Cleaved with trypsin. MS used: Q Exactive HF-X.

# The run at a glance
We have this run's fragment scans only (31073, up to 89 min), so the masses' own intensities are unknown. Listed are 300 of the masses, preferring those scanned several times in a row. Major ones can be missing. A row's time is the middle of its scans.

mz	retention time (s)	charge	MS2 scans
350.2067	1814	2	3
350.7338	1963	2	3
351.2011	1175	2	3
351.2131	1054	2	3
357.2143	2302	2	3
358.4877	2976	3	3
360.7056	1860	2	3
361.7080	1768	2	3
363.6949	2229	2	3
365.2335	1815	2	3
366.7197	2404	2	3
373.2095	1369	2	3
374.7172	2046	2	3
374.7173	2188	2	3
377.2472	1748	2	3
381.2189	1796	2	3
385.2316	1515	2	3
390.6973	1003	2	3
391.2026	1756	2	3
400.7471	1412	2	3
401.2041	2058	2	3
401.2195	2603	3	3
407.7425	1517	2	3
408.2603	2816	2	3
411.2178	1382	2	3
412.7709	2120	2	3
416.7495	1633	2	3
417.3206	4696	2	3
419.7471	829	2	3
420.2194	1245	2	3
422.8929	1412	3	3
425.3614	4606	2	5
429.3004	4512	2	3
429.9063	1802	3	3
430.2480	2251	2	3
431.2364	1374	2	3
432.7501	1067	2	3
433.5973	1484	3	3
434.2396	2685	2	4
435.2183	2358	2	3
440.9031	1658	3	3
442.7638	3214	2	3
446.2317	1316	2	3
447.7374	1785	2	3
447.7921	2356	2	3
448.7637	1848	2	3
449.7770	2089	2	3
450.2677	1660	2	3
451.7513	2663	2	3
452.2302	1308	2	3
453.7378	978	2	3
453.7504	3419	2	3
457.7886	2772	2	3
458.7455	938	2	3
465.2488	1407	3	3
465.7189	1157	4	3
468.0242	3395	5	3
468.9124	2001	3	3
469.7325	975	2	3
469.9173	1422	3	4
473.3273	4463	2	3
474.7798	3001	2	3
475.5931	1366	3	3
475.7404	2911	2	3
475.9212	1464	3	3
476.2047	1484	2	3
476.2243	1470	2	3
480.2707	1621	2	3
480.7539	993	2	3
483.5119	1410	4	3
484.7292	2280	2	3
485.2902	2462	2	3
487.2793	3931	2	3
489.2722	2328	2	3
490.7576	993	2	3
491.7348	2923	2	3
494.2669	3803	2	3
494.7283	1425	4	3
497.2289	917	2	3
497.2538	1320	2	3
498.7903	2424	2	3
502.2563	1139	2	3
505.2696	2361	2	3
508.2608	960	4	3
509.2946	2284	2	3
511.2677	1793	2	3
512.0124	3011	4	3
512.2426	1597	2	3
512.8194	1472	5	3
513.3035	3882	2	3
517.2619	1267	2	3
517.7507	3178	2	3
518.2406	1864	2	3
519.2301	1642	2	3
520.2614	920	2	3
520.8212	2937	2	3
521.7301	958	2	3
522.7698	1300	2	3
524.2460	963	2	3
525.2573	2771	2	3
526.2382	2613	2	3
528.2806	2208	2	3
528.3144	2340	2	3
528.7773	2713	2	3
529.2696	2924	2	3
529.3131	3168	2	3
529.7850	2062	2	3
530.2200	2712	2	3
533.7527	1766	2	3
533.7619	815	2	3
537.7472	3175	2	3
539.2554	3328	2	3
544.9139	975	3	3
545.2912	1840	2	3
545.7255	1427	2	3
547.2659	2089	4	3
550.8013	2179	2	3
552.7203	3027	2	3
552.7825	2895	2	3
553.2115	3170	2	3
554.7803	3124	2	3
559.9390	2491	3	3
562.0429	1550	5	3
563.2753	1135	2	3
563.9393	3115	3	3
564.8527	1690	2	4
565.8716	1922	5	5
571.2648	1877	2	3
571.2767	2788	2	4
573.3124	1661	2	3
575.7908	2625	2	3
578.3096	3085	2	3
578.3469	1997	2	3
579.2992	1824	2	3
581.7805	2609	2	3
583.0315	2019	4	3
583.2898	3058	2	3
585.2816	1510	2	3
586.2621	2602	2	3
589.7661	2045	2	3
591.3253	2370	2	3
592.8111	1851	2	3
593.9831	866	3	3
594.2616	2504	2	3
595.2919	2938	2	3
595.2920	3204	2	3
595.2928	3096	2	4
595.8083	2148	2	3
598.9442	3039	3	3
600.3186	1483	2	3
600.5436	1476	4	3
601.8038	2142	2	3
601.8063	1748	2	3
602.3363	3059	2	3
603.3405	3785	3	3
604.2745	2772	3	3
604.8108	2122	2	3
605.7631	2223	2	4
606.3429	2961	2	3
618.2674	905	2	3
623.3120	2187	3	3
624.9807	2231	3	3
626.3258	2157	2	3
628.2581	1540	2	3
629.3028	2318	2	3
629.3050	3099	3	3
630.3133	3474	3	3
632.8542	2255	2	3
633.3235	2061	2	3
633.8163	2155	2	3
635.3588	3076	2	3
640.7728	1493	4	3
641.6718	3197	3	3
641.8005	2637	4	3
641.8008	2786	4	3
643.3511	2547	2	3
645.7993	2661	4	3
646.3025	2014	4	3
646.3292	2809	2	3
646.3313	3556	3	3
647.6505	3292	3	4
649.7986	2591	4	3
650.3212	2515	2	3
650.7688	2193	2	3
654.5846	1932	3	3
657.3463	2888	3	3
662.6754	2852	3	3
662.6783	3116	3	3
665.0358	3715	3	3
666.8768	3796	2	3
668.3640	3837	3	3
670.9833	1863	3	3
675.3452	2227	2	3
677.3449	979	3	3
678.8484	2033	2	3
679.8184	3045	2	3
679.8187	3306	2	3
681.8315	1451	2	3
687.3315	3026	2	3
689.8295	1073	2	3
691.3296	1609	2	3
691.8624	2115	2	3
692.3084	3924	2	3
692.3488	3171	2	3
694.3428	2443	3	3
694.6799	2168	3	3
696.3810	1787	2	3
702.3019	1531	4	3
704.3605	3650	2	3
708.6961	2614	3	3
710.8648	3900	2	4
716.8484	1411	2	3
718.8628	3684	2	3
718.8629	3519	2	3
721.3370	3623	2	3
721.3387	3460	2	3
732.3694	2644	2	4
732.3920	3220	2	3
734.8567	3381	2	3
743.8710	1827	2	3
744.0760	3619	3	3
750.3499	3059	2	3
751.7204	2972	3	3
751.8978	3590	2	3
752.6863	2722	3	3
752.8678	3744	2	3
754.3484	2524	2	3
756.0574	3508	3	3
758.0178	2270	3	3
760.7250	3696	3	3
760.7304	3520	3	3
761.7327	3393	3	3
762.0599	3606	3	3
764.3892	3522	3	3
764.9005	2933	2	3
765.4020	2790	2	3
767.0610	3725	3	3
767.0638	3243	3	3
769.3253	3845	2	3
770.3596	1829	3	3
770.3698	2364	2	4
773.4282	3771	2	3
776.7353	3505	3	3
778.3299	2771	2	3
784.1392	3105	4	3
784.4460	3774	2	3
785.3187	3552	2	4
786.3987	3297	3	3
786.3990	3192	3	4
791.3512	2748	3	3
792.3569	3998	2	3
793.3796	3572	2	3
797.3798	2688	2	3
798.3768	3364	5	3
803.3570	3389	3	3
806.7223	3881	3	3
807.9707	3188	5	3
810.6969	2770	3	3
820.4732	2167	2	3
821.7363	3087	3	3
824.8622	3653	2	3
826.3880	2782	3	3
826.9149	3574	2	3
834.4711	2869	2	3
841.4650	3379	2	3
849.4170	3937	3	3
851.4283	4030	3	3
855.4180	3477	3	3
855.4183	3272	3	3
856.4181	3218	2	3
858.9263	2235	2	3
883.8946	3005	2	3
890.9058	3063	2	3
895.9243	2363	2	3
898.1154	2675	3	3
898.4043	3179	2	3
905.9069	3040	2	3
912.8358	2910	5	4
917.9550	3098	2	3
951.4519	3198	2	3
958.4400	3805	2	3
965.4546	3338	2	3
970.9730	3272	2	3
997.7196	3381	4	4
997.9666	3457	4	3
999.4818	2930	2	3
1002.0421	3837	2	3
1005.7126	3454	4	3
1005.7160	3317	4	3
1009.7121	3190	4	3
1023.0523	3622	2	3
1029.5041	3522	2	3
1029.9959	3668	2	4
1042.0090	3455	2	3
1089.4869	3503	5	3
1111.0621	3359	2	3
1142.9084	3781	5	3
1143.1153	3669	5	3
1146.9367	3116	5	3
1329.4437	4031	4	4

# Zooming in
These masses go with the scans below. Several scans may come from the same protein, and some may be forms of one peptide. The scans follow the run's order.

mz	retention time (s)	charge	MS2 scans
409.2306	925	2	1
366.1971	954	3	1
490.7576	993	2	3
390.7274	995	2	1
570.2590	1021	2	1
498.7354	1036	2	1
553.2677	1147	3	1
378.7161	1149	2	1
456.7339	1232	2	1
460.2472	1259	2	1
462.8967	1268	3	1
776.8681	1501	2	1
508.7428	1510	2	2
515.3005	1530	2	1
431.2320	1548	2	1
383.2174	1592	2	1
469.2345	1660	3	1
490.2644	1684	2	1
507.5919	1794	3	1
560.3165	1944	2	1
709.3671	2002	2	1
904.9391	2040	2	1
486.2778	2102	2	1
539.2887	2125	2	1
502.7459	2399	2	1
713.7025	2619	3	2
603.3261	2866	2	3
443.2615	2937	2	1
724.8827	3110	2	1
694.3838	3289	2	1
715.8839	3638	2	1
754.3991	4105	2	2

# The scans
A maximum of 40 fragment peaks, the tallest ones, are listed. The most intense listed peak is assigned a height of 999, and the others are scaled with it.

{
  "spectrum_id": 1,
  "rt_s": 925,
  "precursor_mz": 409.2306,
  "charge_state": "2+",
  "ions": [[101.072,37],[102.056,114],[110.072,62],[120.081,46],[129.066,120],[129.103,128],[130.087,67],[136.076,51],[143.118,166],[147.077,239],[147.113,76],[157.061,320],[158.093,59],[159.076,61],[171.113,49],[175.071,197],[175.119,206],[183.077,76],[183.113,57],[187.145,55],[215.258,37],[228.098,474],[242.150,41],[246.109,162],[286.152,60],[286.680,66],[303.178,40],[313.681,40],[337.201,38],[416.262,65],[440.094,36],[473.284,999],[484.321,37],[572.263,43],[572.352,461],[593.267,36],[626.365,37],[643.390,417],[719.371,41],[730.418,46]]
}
Ranking:
1. SSAVGIQR, 0.99
Fragment ions: 101.072 imm. Q; 143.118 internal AV-CO; 147.077 a2; 157.061 b2-H2O; 158.093 y1-NH3; 159.076 internal SA; 171.113 internal AV; 175.071 b2; 175.119 y1; 228.098 b3-H2O; 242.150 internal IQ; 246.109 b3; 286.152 y2-NH3; 286.680 y5++; 303.178 y2; 416.262 y3; 473.284 y4; 572.352 y5; 626.365 y6-NH3; 643.390 y6; 730.418 y7

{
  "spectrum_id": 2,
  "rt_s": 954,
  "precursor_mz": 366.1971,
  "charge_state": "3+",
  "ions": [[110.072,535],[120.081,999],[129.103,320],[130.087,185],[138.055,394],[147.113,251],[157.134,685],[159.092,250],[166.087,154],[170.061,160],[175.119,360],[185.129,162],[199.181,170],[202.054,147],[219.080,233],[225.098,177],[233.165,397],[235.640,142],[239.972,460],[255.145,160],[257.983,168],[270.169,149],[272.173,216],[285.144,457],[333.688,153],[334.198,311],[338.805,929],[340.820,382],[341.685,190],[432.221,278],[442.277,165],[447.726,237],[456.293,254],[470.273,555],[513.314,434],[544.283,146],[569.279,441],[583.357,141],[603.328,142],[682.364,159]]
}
Ranking:
1. ALETLHQER, 0.99
Fragment ions: 110.072 imm. H; 157.134 a2; 175.119 y1; 185.129 b2; 285.144 y4++; 341.685 y5++; 432.221 y3; 447.726 y7-H2O++; 569.279 y4; 682.364 y5

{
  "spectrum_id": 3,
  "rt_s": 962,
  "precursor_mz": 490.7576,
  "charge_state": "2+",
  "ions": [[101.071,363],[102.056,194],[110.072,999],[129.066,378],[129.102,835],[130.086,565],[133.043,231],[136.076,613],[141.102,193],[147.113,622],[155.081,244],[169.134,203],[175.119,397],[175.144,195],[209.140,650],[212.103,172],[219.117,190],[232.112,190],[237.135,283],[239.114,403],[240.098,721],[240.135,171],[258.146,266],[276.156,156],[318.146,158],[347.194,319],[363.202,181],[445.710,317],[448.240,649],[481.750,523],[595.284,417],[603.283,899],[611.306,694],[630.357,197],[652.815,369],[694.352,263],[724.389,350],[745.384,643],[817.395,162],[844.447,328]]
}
Ranking:
1. QQIYTAEK, 0.99
Fragment ions: 101.071 a1; 102.056 imm. E; 129.102 y1-H2O; 130.086 y1-NH3; 136.076 imm. Y; 147.113 y1; 239.114 b2-H2O; 240.098 b2-NH3; 258.146 y2-H2O; 276.156 y2; 347.194 y3; 448.240 y4; 481.750 parent-H2O++; 611.306 y5; 724.389 y6

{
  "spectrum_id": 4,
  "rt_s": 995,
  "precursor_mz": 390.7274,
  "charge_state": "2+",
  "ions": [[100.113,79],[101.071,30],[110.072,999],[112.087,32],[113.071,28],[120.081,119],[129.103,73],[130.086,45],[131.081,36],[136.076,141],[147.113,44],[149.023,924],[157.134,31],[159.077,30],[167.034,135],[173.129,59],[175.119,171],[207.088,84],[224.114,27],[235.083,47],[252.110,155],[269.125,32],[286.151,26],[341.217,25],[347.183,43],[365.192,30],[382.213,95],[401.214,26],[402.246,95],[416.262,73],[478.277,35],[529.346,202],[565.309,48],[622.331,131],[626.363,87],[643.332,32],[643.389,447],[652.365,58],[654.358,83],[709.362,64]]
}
Ranking:
1. HGVALQR, 0.40
Fragment ions: 101.071 imm. Q; 110.072 imm. H; 112.087 imm. R-NH3; 175.119 y1; 286.151 y2-NH3; 341.217 internal GVAL; 347.183 b4-H2O; 365.192 b4; 382.213 parent-NH3++; 416.262 y3; 478.277 b5; 626.363 y6-NH3; 643.389 y6

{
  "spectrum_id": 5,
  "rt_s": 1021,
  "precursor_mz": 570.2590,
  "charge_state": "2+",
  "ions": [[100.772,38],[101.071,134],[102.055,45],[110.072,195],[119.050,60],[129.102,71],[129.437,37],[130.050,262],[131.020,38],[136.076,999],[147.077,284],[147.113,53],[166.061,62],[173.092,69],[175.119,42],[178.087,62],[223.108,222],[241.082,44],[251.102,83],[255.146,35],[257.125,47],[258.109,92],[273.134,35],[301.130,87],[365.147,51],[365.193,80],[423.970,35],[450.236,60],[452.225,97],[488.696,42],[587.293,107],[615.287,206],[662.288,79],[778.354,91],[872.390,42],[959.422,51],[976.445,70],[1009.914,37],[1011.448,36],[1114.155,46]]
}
Ranking:
1. YSNIHYSQQ, 0.99
Fragment ions: 101.071 imm. Q; 110.072 imm. H; 130.050 y1-NH3; 136.076 imm. Y; 147.077 y1; 223.108 a2; 251.102 b2; 257.125 y2-H2O; 258.109 y2-NH3; 273.134 internal HY-CO; 301.130 internal HY; 365.147 b3; 365.193 internal NIH; 452.225 internal SNIH; 587.293 a5; 615.287 b5; 662.288 y5; 778.354 b6; 872.390 y7-NH3; 959.422 y8-NH3; 976.445 y8

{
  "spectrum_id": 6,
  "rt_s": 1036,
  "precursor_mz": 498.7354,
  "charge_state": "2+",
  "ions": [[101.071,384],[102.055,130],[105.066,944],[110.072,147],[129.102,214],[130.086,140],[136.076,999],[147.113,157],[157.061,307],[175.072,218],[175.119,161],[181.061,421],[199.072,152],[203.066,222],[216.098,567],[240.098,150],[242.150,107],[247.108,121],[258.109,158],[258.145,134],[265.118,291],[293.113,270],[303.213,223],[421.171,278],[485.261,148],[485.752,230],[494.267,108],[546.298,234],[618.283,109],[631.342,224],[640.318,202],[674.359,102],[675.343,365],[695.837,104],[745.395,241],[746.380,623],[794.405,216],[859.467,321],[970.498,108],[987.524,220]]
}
Ranking:
1. SDYDQLQK, 0.90
Fragment ions: 101.071 imm. Q; 129.102 y1-H2O; 130.086 y1-NH3; 136.076 imm. Y; 147.113 y1; 175.072 a2; 203.066 b2; 258.145 y2-NH3; 631.342 y5; 794.405 y6

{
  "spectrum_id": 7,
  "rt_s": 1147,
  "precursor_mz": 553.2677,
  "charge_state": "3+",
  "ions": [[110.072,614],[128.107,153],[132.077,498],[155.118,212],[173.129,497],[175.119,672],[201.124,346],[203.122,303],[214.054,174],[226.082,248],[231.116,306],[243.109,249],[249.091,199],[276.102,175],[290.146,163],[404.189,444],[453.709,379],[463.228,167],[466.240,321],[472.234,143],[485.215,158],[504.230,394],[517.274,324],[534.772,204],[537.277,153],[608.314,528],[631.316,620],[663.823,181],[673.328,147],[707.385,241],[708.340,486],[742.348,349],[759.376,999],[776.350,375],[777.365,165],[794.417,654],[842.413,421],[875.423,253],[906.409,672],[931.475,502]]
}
Ranking:
1. NQAEFHHSVASQFR, 0.99
Fragment ions: 110.072 imm. H; 175.119 y1; 226.082 b2-NH3; 243.109 b2; 466.240 y8++; 485.215 internal AEFH; 534.772 y9++; 537.277 y4; 608.314 y5; 663.823 y11-H2O++; 707.385 y6; 708.340 y12++; 742.348 b13++; 794.417 y7; 931.475 y8
Further peaks fit a co-eluting peptide: VTM[Oxidation]QNLNDR [z=2] - 201.124 b2; 290.146 y2; 404.189 y3; 517.274 y4; 631.316 y5; 759.376 y6; 906.409 y7

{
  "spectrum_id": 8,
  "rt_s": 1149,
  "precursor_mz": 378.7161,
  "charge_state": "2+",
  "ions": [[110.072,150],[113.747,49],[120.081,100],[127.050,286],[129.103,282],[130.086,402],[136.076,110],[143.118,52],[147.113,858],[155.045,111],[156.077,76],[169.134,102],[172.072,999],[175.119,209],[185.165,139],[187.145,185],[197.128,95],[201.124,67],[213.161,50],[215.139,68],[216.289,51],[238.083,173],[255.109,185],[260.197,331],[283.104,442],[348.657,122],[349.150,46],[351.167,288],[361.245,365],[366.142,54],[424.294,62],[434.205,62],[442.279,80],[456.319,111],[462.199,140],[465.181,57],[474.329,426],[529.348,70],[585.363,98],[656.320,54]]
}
Ranking:
1. GNEVPLK, 0.55
Fragment ions: 129.103 y1-H2O; 130.086 y1-NH3; 147.113 y1; 155.045 b2-NH3; 169.134 internal VP-CO; 172.072 b2; 197.128 internal VP; 260.197 y2; 283.104 b3-H2O; 456.319 y4; 585.363 y5

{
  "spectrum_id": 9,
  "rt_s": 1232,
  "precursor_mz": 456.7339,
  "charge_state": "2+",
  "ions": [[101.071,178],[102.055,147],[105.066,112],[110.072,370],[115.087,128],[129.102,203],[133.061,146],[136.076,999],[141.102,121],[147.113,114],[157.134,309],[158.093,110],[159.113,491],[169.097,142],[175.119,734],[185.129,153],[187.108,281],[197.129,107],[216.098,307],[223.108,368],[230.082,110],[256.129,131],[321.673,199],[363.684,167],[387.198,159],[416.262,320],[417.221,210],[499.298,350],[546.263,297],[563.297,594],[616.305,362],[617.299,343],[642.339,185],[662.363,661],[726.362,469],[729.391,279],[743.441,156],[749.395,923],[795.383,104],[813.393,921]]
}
Ranking:
1. VSYM[Oxidation]QLR, 0.99
Fragment ions: 101.071 imm. Q; 136.076 imm. Y; 158.093 y1-NH3; 159.113 a2; 169.097 b2-H2O; 175.119 y1; 187.108 b2; 363.684 y5++; 416.262 y3; 499.298 y4-CH4SO; 563.297 y4; 662.363 y5-CH4SO; 726.362 y5; 749.395 y6-CH4SO; 795.383 y6-H2O; 813.393 y6

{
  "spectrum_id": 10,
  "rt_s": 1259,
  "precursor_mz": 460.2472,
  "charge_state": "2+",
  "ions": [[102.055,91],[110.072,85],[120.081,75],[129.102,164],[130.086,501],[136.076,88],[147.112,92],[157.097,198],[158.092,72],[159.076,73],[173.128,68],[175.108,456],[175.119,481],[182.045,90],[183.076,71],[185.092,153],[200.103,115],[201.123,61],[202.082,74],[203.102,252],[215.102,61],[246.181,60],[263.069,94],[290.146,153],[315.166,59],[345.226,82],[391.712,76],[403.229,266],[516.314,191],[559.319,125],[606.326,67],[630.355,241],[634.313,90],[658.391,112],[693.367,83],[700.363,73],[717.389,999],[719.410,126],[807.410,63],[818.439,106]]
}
Ranking:
1. TTSNLLDR, 0.99
Fragment ions: 158.092 y1-NH3; 175.108 a2; 175.119 y1; 185.092 b2-H2O; 202.082 internal SN; 203.102 b2; 290.146 y2; 315.166 internal SNL; 403.229 y3; 516.314 y4; 700.363 y6-NH3; 717.389 y6; 818.439 y7

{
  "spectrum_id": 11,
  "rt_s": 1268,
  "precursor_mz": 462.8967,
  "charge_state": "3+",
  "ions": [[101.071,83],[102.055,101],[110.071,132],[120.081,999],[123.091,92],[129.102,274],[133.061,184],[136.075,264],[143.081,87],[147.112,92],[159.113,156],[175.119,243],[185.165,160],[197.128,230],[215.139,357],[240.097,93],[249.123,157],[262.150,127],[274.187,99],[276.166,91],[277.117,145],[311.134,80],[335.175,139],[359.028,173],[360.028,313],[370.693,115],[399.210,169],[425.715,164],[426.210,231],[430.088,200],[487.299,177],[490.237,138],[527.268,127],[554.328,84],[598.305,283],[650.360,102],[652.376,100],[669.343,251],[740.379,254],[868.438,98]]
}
Ranking:
1. ELFEQAAAQHSR, 0.99
Fragment ions: 101.071 imm. Q; 102.055 a1; 110.071 imm. H; 120.081 imm. F; 143.081 internal AA; 175.119 y1; 215.139 a2; 249.123 internal FE-CO; 262.150 y2; 277.117 internal FE; 335.175 y6++; 370.693 y7++; 399.210 y3; 425.715 y8-H2O++; 426.210 y8-NH3++; 490.237 y9-H2O++; 527.268 y4; 598.305 y5; 669.343 y6; 740.379 y7; 868.438 y8

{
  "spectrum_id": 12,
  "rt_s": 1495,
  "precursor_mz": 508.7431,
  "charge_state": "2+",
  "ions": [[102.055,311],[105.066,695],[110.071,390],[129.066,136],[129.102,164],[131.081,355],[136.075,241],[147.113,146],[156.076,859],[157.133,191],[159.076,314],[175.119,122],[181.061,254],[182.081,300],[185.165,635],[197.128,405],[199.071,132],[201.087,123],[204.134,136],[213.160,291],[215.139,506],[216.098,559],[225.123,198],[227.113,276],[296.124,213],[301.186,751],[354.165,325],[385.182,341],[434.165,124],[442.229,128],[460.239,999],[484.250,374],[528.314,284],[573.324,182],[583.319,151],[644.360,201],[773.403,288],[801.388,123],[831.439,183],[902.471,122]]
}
Ranking: none found

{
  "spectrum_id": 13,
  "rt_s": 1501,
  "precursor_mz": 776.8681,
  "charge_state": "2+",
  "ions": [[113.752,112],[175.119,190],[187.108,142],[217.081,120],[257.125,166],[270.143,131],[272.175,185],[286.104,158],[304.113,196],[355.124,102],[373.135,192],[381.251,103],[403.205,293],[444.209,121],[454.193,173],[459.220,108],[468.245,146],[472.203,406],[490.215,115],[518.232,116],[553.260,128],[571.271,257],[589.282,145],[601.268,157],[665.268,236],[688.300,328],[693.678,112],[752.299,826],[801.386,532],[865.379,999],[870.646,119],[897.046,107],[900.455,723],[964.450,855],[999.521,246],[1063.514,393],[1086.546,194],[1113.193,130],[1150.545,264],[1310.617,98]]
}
Ranking:
1. VSDTSVVLSM[Oxidation]DNNR, 0.99
Fragment ions: 175.119 y1; 187.108 b2; 217.081 internal DT; 286.104 internal SDT-H2O; 304.113 internal SDT; 403.205 y3; 472.203 b5-H2O; 490.215 b5; 518.232 y4; 571.271 b6-H2O; 589.282 b6; 601.268 y5-CH4SO; 665.268 y5; 688.300 y6-CH4SO; 752.299 y6; 801.386 y7-CH4SO; 865.379 y7; 900.455 y8-CH4SO; 964.450 y8; 999.521 y9-CH4SO; 1063.514 y9

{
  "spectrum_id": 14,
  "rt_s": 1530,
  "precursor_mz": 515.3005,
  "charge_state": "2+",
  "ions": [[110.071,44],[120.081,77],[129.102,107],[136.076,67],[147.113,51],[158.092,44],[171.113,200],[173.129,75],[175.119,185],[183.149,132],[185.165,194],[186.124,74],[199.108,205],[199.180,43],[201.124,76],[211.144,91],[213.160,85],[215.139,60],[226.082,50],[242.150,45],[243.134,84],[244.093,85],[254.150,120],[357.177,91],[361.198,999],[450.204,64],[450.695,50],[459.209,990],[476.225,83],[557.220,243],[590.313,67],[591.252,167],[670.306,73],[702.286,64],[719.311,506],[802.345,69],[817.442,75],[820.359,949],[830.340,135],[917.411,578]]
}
Ranking:
1. IVVQIDNTK, 0.40
Fragment ions: 129.102 y1-H2O; 147.113 y1; 185.165 a2; 213.160 b2; 590.313 y5; 817.442 y7
Further peaks fit a co-eluting peptide: IPTQDDWR [z=2] - 175.119 y1; 211.144 b2; 361.198 y2; 476.225 y3; 591.252 y4; 670.306 b6; 719.311 y5; 820.359 y6; 917.411 y7

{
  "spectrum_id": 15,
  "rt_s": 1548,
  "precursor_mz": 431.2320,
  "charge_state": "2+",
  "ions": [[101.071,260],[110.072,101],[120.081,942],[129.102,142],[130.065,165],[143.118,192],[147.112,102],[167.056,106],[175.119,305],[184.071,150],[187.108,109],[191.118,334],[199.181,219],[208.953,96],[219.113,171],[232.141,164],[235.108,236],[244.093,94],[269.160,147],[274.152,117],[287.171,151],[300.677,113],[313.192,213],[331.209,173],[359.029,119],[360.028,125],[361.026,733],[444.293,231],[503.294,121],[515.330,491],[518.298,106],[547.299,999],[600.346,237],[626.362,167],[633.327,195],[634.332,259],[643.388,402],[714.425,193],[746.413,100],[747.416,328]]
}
Ranking:
1. GSGIPFQR, 0.90
Fragment ions: 101.071 imm. Q; 120.081 imm. F; 175.119 y1; 184.071 b3-H2O; 274.152 y4++; 547.299 y4
Further peaks fit a co-eluting peptide: FAQALVGR [z=2] - 219.113 b2; 232.141 y2; 331.209 y3; 444.293 y4; 515.330 y5; 643.388 y6; 714.425 y7

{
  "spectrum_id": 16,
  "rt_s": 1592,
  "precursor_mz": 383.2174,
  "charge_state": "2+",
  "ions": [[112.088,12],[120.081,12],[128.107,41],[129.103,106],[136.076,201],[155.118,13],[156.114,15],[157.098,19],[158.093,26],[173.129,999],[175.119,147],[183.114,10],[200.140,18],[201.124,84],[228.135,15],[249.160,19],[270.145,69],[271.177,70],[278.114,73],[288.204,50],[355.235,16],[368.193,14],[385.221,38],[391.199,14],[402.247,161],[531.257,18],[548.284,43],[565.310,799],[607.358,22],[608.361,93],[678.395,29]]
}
Ranking:
1. SIYGGLR, 0.90
Fragment ions: 112.088 imm. R-NH3; 136.076 imm. Y; 158.093 y1-NH3; 173.129 a2; 175.119 y1; 183.114 b2-H2O; 201.124 b2; 228.135 internal GGL; 271.177 y2-NH3; 278.114 internal YGG; 288.204 y2; 385.221 y4-NH3; 391.199 internal IYGG; 402.247 y4; 548.284 y5-NH3; 565.310 y5; 678.395 y6

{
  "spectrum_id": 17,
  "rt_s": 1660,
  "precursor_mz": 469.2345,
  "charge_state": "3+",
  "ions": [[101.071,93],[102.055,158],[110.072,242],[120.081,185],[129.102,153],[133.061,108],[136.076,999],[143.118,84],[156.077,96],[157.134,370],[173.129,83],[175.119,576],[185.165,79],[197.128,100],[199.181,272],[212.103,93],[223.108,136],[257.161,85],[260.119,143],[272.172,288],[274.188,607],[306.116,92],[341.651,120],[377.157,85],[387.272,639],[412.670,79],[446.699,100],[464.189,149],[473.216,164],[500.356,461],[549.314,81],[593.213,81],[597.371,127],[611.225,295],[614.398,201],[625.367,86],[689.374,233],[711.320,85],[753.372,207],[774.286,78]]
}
Ranking:
1. EQHSM[Oxidation]YNLLVR, 0.99
Fragment ions: 101.071 imm. Q; 102.055 a1; 110.072 imm. H; 136.076 imm. Y; 175.119 y1; 257.161 y2-NH3; 274.188 y2; 306.116 b5-H2O++; 377.157 b3-H2O; 387.272 y3; 464.189 b4-H2O; 500.356 y4; 597.371 y5-NH3; 611.225 b5-H2O; 614.398 y5; 774.286 b6-H2O

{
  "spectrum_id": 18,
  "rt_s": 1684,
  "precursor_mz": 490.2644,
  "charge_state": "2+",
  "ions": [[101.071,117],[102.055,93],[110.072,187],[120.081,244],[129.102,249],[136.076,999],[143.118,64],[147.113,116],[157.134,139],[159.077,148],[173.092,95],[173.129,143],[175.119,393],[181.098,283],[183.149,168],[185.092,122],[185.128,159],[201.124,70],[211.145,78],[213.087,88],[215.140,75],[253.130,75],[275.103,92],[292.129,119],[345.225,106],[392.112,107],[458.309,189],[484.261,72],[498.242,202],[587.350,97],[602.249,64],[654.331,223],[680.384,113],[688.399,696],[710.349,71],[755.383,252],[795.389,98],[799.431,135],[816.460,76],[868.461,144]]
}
Ranking:
1. YQTELGLR, 0.99
Fragment ions: 101.071 imm. Q; 102.055 imm. E; 136.076 imm. Y; 175.119 y1; 275.103 b2-NH3; 292.129 b2; 345.225 y3; 458.309 y4; 587.350 y5; 688.399 y6; 799.431 y7-NH3; 816.460 y7

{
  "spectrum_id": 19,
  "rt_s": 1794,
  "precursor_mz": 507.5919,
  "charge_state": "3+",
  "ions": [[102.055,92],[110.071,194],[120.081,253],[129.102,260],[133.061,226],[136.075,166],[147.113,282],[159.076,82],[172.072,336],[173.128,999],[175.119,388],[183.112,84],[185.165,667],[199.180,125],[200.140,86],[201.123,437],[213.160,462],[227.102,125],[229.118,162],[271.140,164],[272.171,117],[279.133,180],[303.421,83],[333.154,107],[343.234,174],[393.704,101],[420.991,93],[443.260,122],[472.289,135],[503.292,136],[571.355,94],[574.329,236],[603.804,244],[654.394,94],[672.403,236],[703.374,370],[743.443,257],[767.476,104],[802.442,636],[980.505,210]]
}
Ranking:
1. SLNPEEEIEHPVK, 0.80
Fragment ions: 102.055 imm. E; 110.071 imm. H; 129.102 y1-H2O; 147.113 y1; 173.128 a2; 183.112 b2-H2O; 201.123 b2; 343.234 y3; 603.804 y10++; 980.505 y8

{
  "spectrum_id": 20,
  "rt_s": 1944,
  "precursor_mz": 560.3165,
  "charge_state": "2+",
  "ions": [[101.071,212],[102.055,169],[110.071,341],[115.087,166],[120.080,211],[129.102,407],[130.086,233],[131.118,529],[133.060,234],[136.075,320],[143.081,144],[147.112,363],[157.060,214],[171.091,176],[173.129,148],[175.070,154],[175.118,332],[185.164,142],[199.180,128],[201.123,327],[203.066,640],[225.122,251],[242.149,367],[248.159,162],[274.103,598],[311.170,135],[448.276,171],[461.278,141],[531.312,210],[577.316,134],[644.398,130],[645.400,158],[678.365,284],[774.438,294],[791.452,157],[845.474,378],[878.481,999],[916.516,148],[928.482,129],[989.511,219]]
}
Ranking:
1. LQSLTESLTK, 0.99
Fragment ions: 101.071 imm. Q; 102.055 imm. E; 129.102 y1-H2O; 130.086 y1-NH3; 147.112 y1; 225.122 b2-NH3; 242.149 b2; 248.159 y2; 311.170 b3-H2O; 448.276 y4; 577.316 y5; 678.365 y6; 791.452 y7; 878.481 y8; 989.511 y9-NH3

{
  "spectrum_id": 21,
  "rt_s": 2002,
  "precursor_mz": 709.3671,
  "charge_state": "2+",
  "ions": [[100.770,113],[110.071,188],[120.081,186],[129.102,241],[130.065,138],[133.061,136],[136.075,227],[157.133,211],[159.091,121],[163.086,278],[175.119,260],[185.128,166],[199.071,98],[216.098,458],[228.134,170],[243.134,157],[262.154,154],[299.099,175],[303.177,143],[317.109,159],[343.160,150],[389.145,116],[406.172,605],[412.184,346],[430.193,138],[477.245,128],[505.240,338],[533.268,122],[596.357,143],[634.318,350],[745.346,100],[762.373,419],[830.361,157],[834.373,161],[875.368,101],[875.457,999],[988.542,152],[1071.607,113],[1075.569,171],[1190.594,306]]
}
Ranking:
1. LNDSILQTTEQR, 0.99
Fragment ions: 175.119 y1; 228.134 b2; 299.099 internal NDS-H2O; 303.177 y2; 317.109 internal NDS; 343.160 b3; 412.184 b4-H2O; 430.193 b4; 533.268 y4; 634.318 y5; 745.346 y6-NH3; 762.373 y6; 875.457 y7; 988.542 y8; 1075.569 y9; 1190.594 y10

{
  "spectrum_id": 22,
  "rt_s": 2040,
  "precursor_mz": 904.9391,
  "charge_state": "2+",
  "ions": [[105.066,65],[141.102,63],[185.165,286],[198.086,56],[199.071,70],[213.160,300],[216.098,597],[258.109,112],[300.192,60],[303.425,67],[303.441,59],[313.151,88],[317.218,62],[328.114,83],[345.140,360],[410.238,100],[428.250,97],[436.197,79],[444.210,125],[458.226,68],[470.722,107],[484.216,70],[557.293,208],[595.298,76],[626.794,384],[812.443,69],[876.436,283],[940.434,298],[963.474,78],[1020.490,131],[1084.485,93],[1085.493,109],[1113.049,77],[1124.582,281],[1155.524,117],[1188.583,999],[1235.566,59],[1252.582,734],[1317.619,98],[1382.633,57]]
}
Ranking:
1. IVSQEPAGSPM[Oxidation]FIM[Oxidation]NR, 0.99
Fragment ions: 185.165 a2; 198.086 internal AGS-H2O; 213.160 b2; 216.098 internal AGS; 300.192 b3; 313.151 internal PAGS; 345.140 internal SQE; 410.238 b4-H2O; 428.250 b4; 436.197 y3; 444.210 internal VSQE; 557.293 b5; 626.794 y11++; 876.436 y7-CH4SO; 940.434 y7; 963.474 y8-CH4SO; 1020.490 y9-CH4SO; 1084.485 y9; 1085.493 y9 isotope; 1155.524 y10; 1188.583 y11-CH4SO; 1252.582 y11; 1317.619 y12-CH4SO

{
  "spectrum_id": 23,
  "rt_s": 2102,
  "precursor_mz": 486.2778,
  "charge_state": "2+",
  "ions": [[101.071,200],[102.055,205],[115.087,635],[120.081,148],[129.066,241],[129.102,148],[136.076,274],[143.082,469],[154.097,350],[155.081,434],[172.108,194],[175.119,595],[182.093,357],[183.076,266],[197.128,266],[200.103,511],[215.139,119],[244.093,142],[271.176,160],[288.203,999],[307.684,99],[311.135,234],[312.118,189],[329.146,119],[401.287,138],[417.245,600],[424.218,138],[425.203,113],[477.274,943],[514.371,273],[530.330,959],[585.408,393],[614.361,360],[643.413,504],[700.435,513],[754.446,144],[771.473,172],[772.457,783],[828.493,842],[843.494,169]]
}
Ranking:
1. AQEELLLR, 0.95
Fragment ions: 101.071 imm. Q; 102.055 imm. E; 172.108 a2; 175.119 y1; 182.093 b2-H2O; 183.076 b2-NH3; 200.103 b2; 271.176 y2-NH3; 288.203 y2; 311.135 b3-H2O; 312.118 b3-NH3; 329.146 b3; 401.287 y3; 477.274 parent-H2O++; 514.371 y4; 643.413 y5; 754.446 y6-H2O; 772.457 y6

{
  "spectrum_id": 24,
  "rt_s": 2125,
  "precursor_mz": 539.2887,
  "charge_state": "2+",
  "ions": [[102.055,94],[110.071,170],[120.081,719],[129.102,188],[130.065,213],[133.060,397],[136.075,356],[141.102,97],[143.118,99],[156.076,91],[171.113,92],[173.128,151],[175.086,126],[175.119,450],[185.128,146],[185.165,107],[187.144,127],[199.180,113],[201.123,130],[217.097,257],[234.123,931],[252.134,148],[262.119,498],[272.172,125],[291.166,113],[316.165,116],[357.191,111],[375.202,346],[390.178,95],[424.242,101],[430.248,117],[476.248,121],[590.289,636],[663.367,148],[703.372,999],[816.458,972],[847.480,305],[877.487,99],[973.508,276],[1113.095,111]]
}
Ranking:
1. NFLLNGGSQK, 0.90
Fragment ions: 120.081 imm. F; 129.102 y1-H2O; 234.123 a2; 262.119 b2; 357.191 b3-H2O; 375.202 b3; 476.248 y5; 590.289 y6; 703.372 y7; 816.458 y8

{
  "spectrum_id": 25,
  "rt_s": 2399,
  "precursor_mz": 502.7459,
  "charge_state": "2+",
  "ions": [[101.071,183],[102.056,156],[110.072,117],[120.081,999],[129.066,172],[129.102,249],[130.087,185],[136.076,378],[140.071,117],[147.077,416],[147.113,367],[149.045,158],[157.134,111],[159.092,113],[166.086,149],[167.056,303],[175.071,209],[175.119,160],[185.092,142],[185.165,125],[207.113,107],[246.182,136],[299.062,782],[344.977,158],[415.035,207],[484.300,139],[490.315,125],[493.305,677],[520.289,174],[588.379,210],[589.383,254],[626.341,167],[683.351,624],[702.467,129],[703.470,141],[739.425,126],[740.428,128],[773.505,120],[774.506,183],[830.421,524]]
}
Ranking:
1. SSFYRPTF, 0.95
Fragment ions: 120.081 imm. F; 136.076 imm. Y; 147.077 a2; 166.086 y1; 175.071 b2; 520.289 y4; 683.351 y5; 830.421 y6

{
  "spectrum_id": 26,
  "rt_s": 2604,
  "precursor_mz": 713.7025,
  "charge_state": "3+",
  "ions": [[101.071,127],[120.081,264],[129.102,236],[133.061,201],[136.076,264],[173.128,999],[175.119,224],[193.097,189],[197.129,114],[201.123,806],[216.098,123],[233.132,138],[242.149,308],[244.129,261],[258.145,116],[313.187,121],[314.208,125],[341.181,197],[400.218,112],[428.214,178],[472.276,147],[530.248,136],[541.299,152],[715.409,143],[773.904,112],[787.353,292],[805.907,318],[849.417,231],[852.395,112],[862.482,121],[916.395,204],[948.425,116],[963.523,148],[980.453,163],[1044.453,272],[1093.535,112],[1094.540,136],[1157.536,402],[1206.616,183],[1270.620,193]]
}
Ranking:
1. TVIQSPSGVILQEAADM[Oxidation]HAR, 0.99
Fragment ions: 101.071 imm. Q; 173.128 a2; 175.119 y1; 201.123 b2; 216.098 internal QS; 242.149 internal IQ; 244.129 internal SGV; 314.208 b3; 341.181 internal PSGV; 530.248 y4; 773.904 y15-CH4SO++; 787.353 y7; 805.907 y15++; 849.417 y16++; 852.395 y8-CH4SO; 916.395 y8; 980.453 y9-CH4SO; 1044.453 y9; 1093.535 y10-CH4SO; 1094.540 y10-CH4SO isotope; 1157.536 y10; 1270.620 y11
Further peaks fit a co-eluting peptide: GYDGATFQEIAVR [z=2] - 715.409 y6; 862.482 y7; 963.523 y8; 1206.616 y11

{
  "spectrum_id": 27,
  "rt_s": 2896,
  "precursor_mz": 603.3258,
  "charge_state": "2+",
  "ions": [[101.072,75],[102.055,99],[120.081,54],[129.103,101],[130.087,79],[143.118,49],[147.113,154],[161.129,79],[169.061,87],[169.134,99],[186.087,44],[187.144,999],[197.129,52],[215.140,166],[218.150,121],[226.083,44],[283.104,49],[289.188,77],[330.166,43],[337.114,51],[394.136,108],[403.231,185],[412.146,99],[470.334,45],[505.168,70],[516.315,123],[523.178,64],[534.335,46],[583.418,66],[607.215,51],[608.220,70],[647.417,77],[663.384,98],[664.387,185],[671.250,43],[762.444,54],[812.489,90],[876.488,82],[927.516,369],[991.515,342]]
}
Ranking:
1. TIDDIMELKK, 0.55
Fragment ions: 102.055 imm. E; 129.103 y1-H2O; 130.087 y1-NH3; 147.113 y1; 187.144 a2; 197.129 b2-H2O; 215.140 b2; 330.166 b3; 876.488 y7; 991.515 y8

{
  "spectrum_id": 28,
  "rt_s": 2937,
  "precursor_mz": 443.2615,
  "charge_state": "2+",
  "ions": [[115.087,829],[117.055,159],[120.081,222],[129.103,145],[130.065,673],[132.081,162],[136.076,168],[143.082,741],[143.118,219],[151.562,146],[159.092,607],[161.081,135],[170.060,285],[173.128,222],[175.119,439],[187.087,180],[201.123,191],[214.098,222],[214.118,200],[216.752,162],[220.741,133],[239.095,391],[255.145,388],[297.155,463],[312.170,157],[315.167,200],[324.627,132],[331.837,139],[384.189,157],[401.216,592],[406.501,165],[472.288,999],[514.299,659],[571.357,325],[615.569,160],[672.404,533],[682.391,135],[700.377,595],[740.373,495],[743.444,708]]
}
Ranking:
1. AAALSTVPR, 0.60
Fragment ions: 115.087 a2; 143.082 b2; 175.119 y1; 214.118 b3; 255.145 y2-NH3; 472.288 y4; 672.404 y6; 743.444 y7

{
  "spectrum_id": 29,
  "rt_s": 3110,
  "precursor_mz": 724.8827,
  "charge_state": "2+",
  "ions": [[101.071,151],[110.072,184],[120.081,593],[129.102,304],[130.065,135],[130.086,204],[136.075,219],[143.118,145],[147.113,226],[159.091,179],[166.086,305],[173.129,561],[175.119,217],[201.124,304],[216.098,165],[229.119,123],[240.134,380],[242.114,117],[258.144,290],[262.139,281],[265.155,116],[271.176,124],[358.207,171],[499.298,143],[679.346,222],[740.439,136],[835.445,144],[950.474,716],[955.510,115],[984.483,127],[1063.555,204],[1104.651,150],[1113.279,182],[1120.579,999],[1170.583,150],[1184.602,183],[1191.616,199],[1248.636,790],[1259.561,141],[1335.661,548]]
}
Ranking:
1. ISGAGIDRPPYGVF, 0.99
Fragment ions: 120.081 imm. F; 136.075 imm. Y; 166.086 y1; 173.129 a2; 201.124 b2; 216.098 internal SGA; 229.119 internal ID; 240.134 b3-H2O; 258.144 b3; 265.155 y2; 679.346 y6; 835.445 y7; 950.474 y8; 1063.555 y9; 1120.579 y10; 1184.602 b12; 1191.616 y11; 1248.636 y12; 1335.661 y13

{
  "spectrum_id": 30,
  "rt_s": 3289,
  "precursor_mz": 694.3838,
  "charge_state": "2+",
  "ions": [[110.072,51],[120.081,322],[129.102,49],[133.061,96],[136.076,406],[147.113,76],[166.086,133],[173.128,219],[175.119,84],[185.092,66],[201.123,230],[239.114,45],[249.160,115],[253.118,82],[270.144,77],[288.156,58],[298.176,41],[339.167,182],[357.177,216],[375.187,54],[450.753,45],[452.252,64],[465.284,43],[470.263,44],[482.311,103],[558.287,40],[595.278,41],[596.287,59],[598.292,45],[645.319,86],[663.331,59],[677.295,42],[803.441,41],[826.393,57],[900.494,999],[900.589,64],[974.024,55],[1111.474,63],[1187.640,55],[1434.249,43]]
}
Ranking:
1. SLSSIPSSFPPLR, 0.99
Fragment ions: 120.081 imm. F; 173.128 a2; 175.119 y1; 185.092 internal PS; 201.123 b2; 270.144 b3-H2O; 288.156 b3; 298.176 internal SIP; 357.177 b4-H2O; 375.187 b4; 450.753 y8++; 465.284 y4-NH3; 470.263 b5-H2O; 482.311 y4; 803.441 y7; 900.494 y8; 1187.640 y11

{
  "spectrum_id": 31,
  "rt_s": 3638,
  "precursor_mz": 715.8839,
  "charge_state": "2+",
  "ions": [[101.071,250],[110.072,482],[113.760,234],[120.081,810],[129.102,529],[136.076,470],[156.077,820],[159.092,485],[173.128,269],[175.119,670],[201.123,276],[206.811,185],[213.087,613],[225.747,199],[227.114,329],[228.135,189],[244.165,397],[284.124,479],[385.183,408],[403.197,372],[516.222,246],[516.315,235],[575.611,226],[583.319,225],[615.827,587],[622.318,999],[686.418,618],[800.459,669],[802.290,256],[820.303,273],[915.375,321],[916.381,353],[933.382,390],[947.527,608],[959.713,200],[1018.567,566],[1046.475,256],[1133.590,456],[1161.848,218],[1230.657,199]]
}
Ranking:
1. ISPDAFNGLVELR, 0.99
Fragment ions: 120.081 imm. F; 173.128 a2; 175.119 y1; 201.123 b2; 284.124 internal PDA; 516.315 y4; 615.827 y11++; 686.418 y6; 800.459 y7; 947.527 y8; 1018.567 y9; 1133.590 y10; 1230.657 y11

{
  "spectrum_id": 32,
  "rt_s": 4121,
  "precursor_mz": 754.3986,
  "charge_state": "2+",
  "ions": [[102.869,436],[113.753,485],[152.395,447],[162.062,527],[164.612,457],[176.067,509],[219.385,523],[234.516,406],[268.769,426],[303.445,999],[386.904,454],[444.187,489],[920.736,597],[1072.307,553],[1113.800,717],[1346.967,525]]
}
Ranking: no reliable match

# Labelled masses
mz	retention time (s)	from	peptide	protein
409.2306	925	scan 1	SSAVGIQR	-
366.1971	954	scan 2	ALETLHQER	-
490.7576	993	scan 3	QQIYTAEK	-
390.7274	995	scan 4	HGVALQR (only a guess)	-
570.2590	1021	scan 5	YSNIHYSQQ	-
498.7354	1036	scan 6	SDYDQLQK	-
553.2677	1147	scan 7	NQAEFHHSVASQFR	-
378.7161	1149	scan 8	GNEVPLK (uncertain)	-
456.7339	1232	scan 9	VSYM[Oxidation]QLR	-
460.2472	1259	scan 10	TTSNLLDR	-
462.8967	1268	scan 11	ELFEQAAAQHSR	-
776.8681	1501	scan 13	VSDTSVVLSM[Oxidation]DNNR	KRT5 (or a close relative)
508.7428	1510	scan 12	not assigned	-
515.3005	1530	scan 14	IVVQIDNTK (only a guess)	-
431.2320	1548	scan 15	GSGIPFQR	-
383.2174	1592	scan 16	SIYGGLR	-
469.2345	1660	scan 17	EQHSM[Oxidation]YNLLVR	-
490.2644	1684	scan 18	YQTELGLR	-
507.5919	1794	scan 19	SLNPEEEIEHPVK (uncertain)	-
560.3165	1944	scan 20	LQSLTESLTK	-
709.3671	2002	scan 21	LNDSILQTTEQR	-
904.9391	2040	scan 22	IVSQEPAGSPM[Oxidation]FIM[Oxidation]NR	-
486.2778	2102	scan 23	AQEELLLR	-
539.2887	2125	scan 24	NFLLNGGSQK	-
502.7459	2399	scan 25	SSFYRPTF	-
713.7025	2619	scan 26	TVIQSPSGVILQEAADM[Oxidation]HAR	-
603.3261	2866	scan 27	TIDDIMELKK (uncertain)	-
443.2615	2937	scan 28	AAALSTVPR (uncertain)	-
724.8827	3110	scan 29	ISGAGIDRPPYGVF	-
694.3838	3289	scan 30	SLSSIPSSFPPLR	-
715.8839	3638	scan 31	ISPDAFNGLVELR	-
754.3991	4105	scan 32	not assigned	-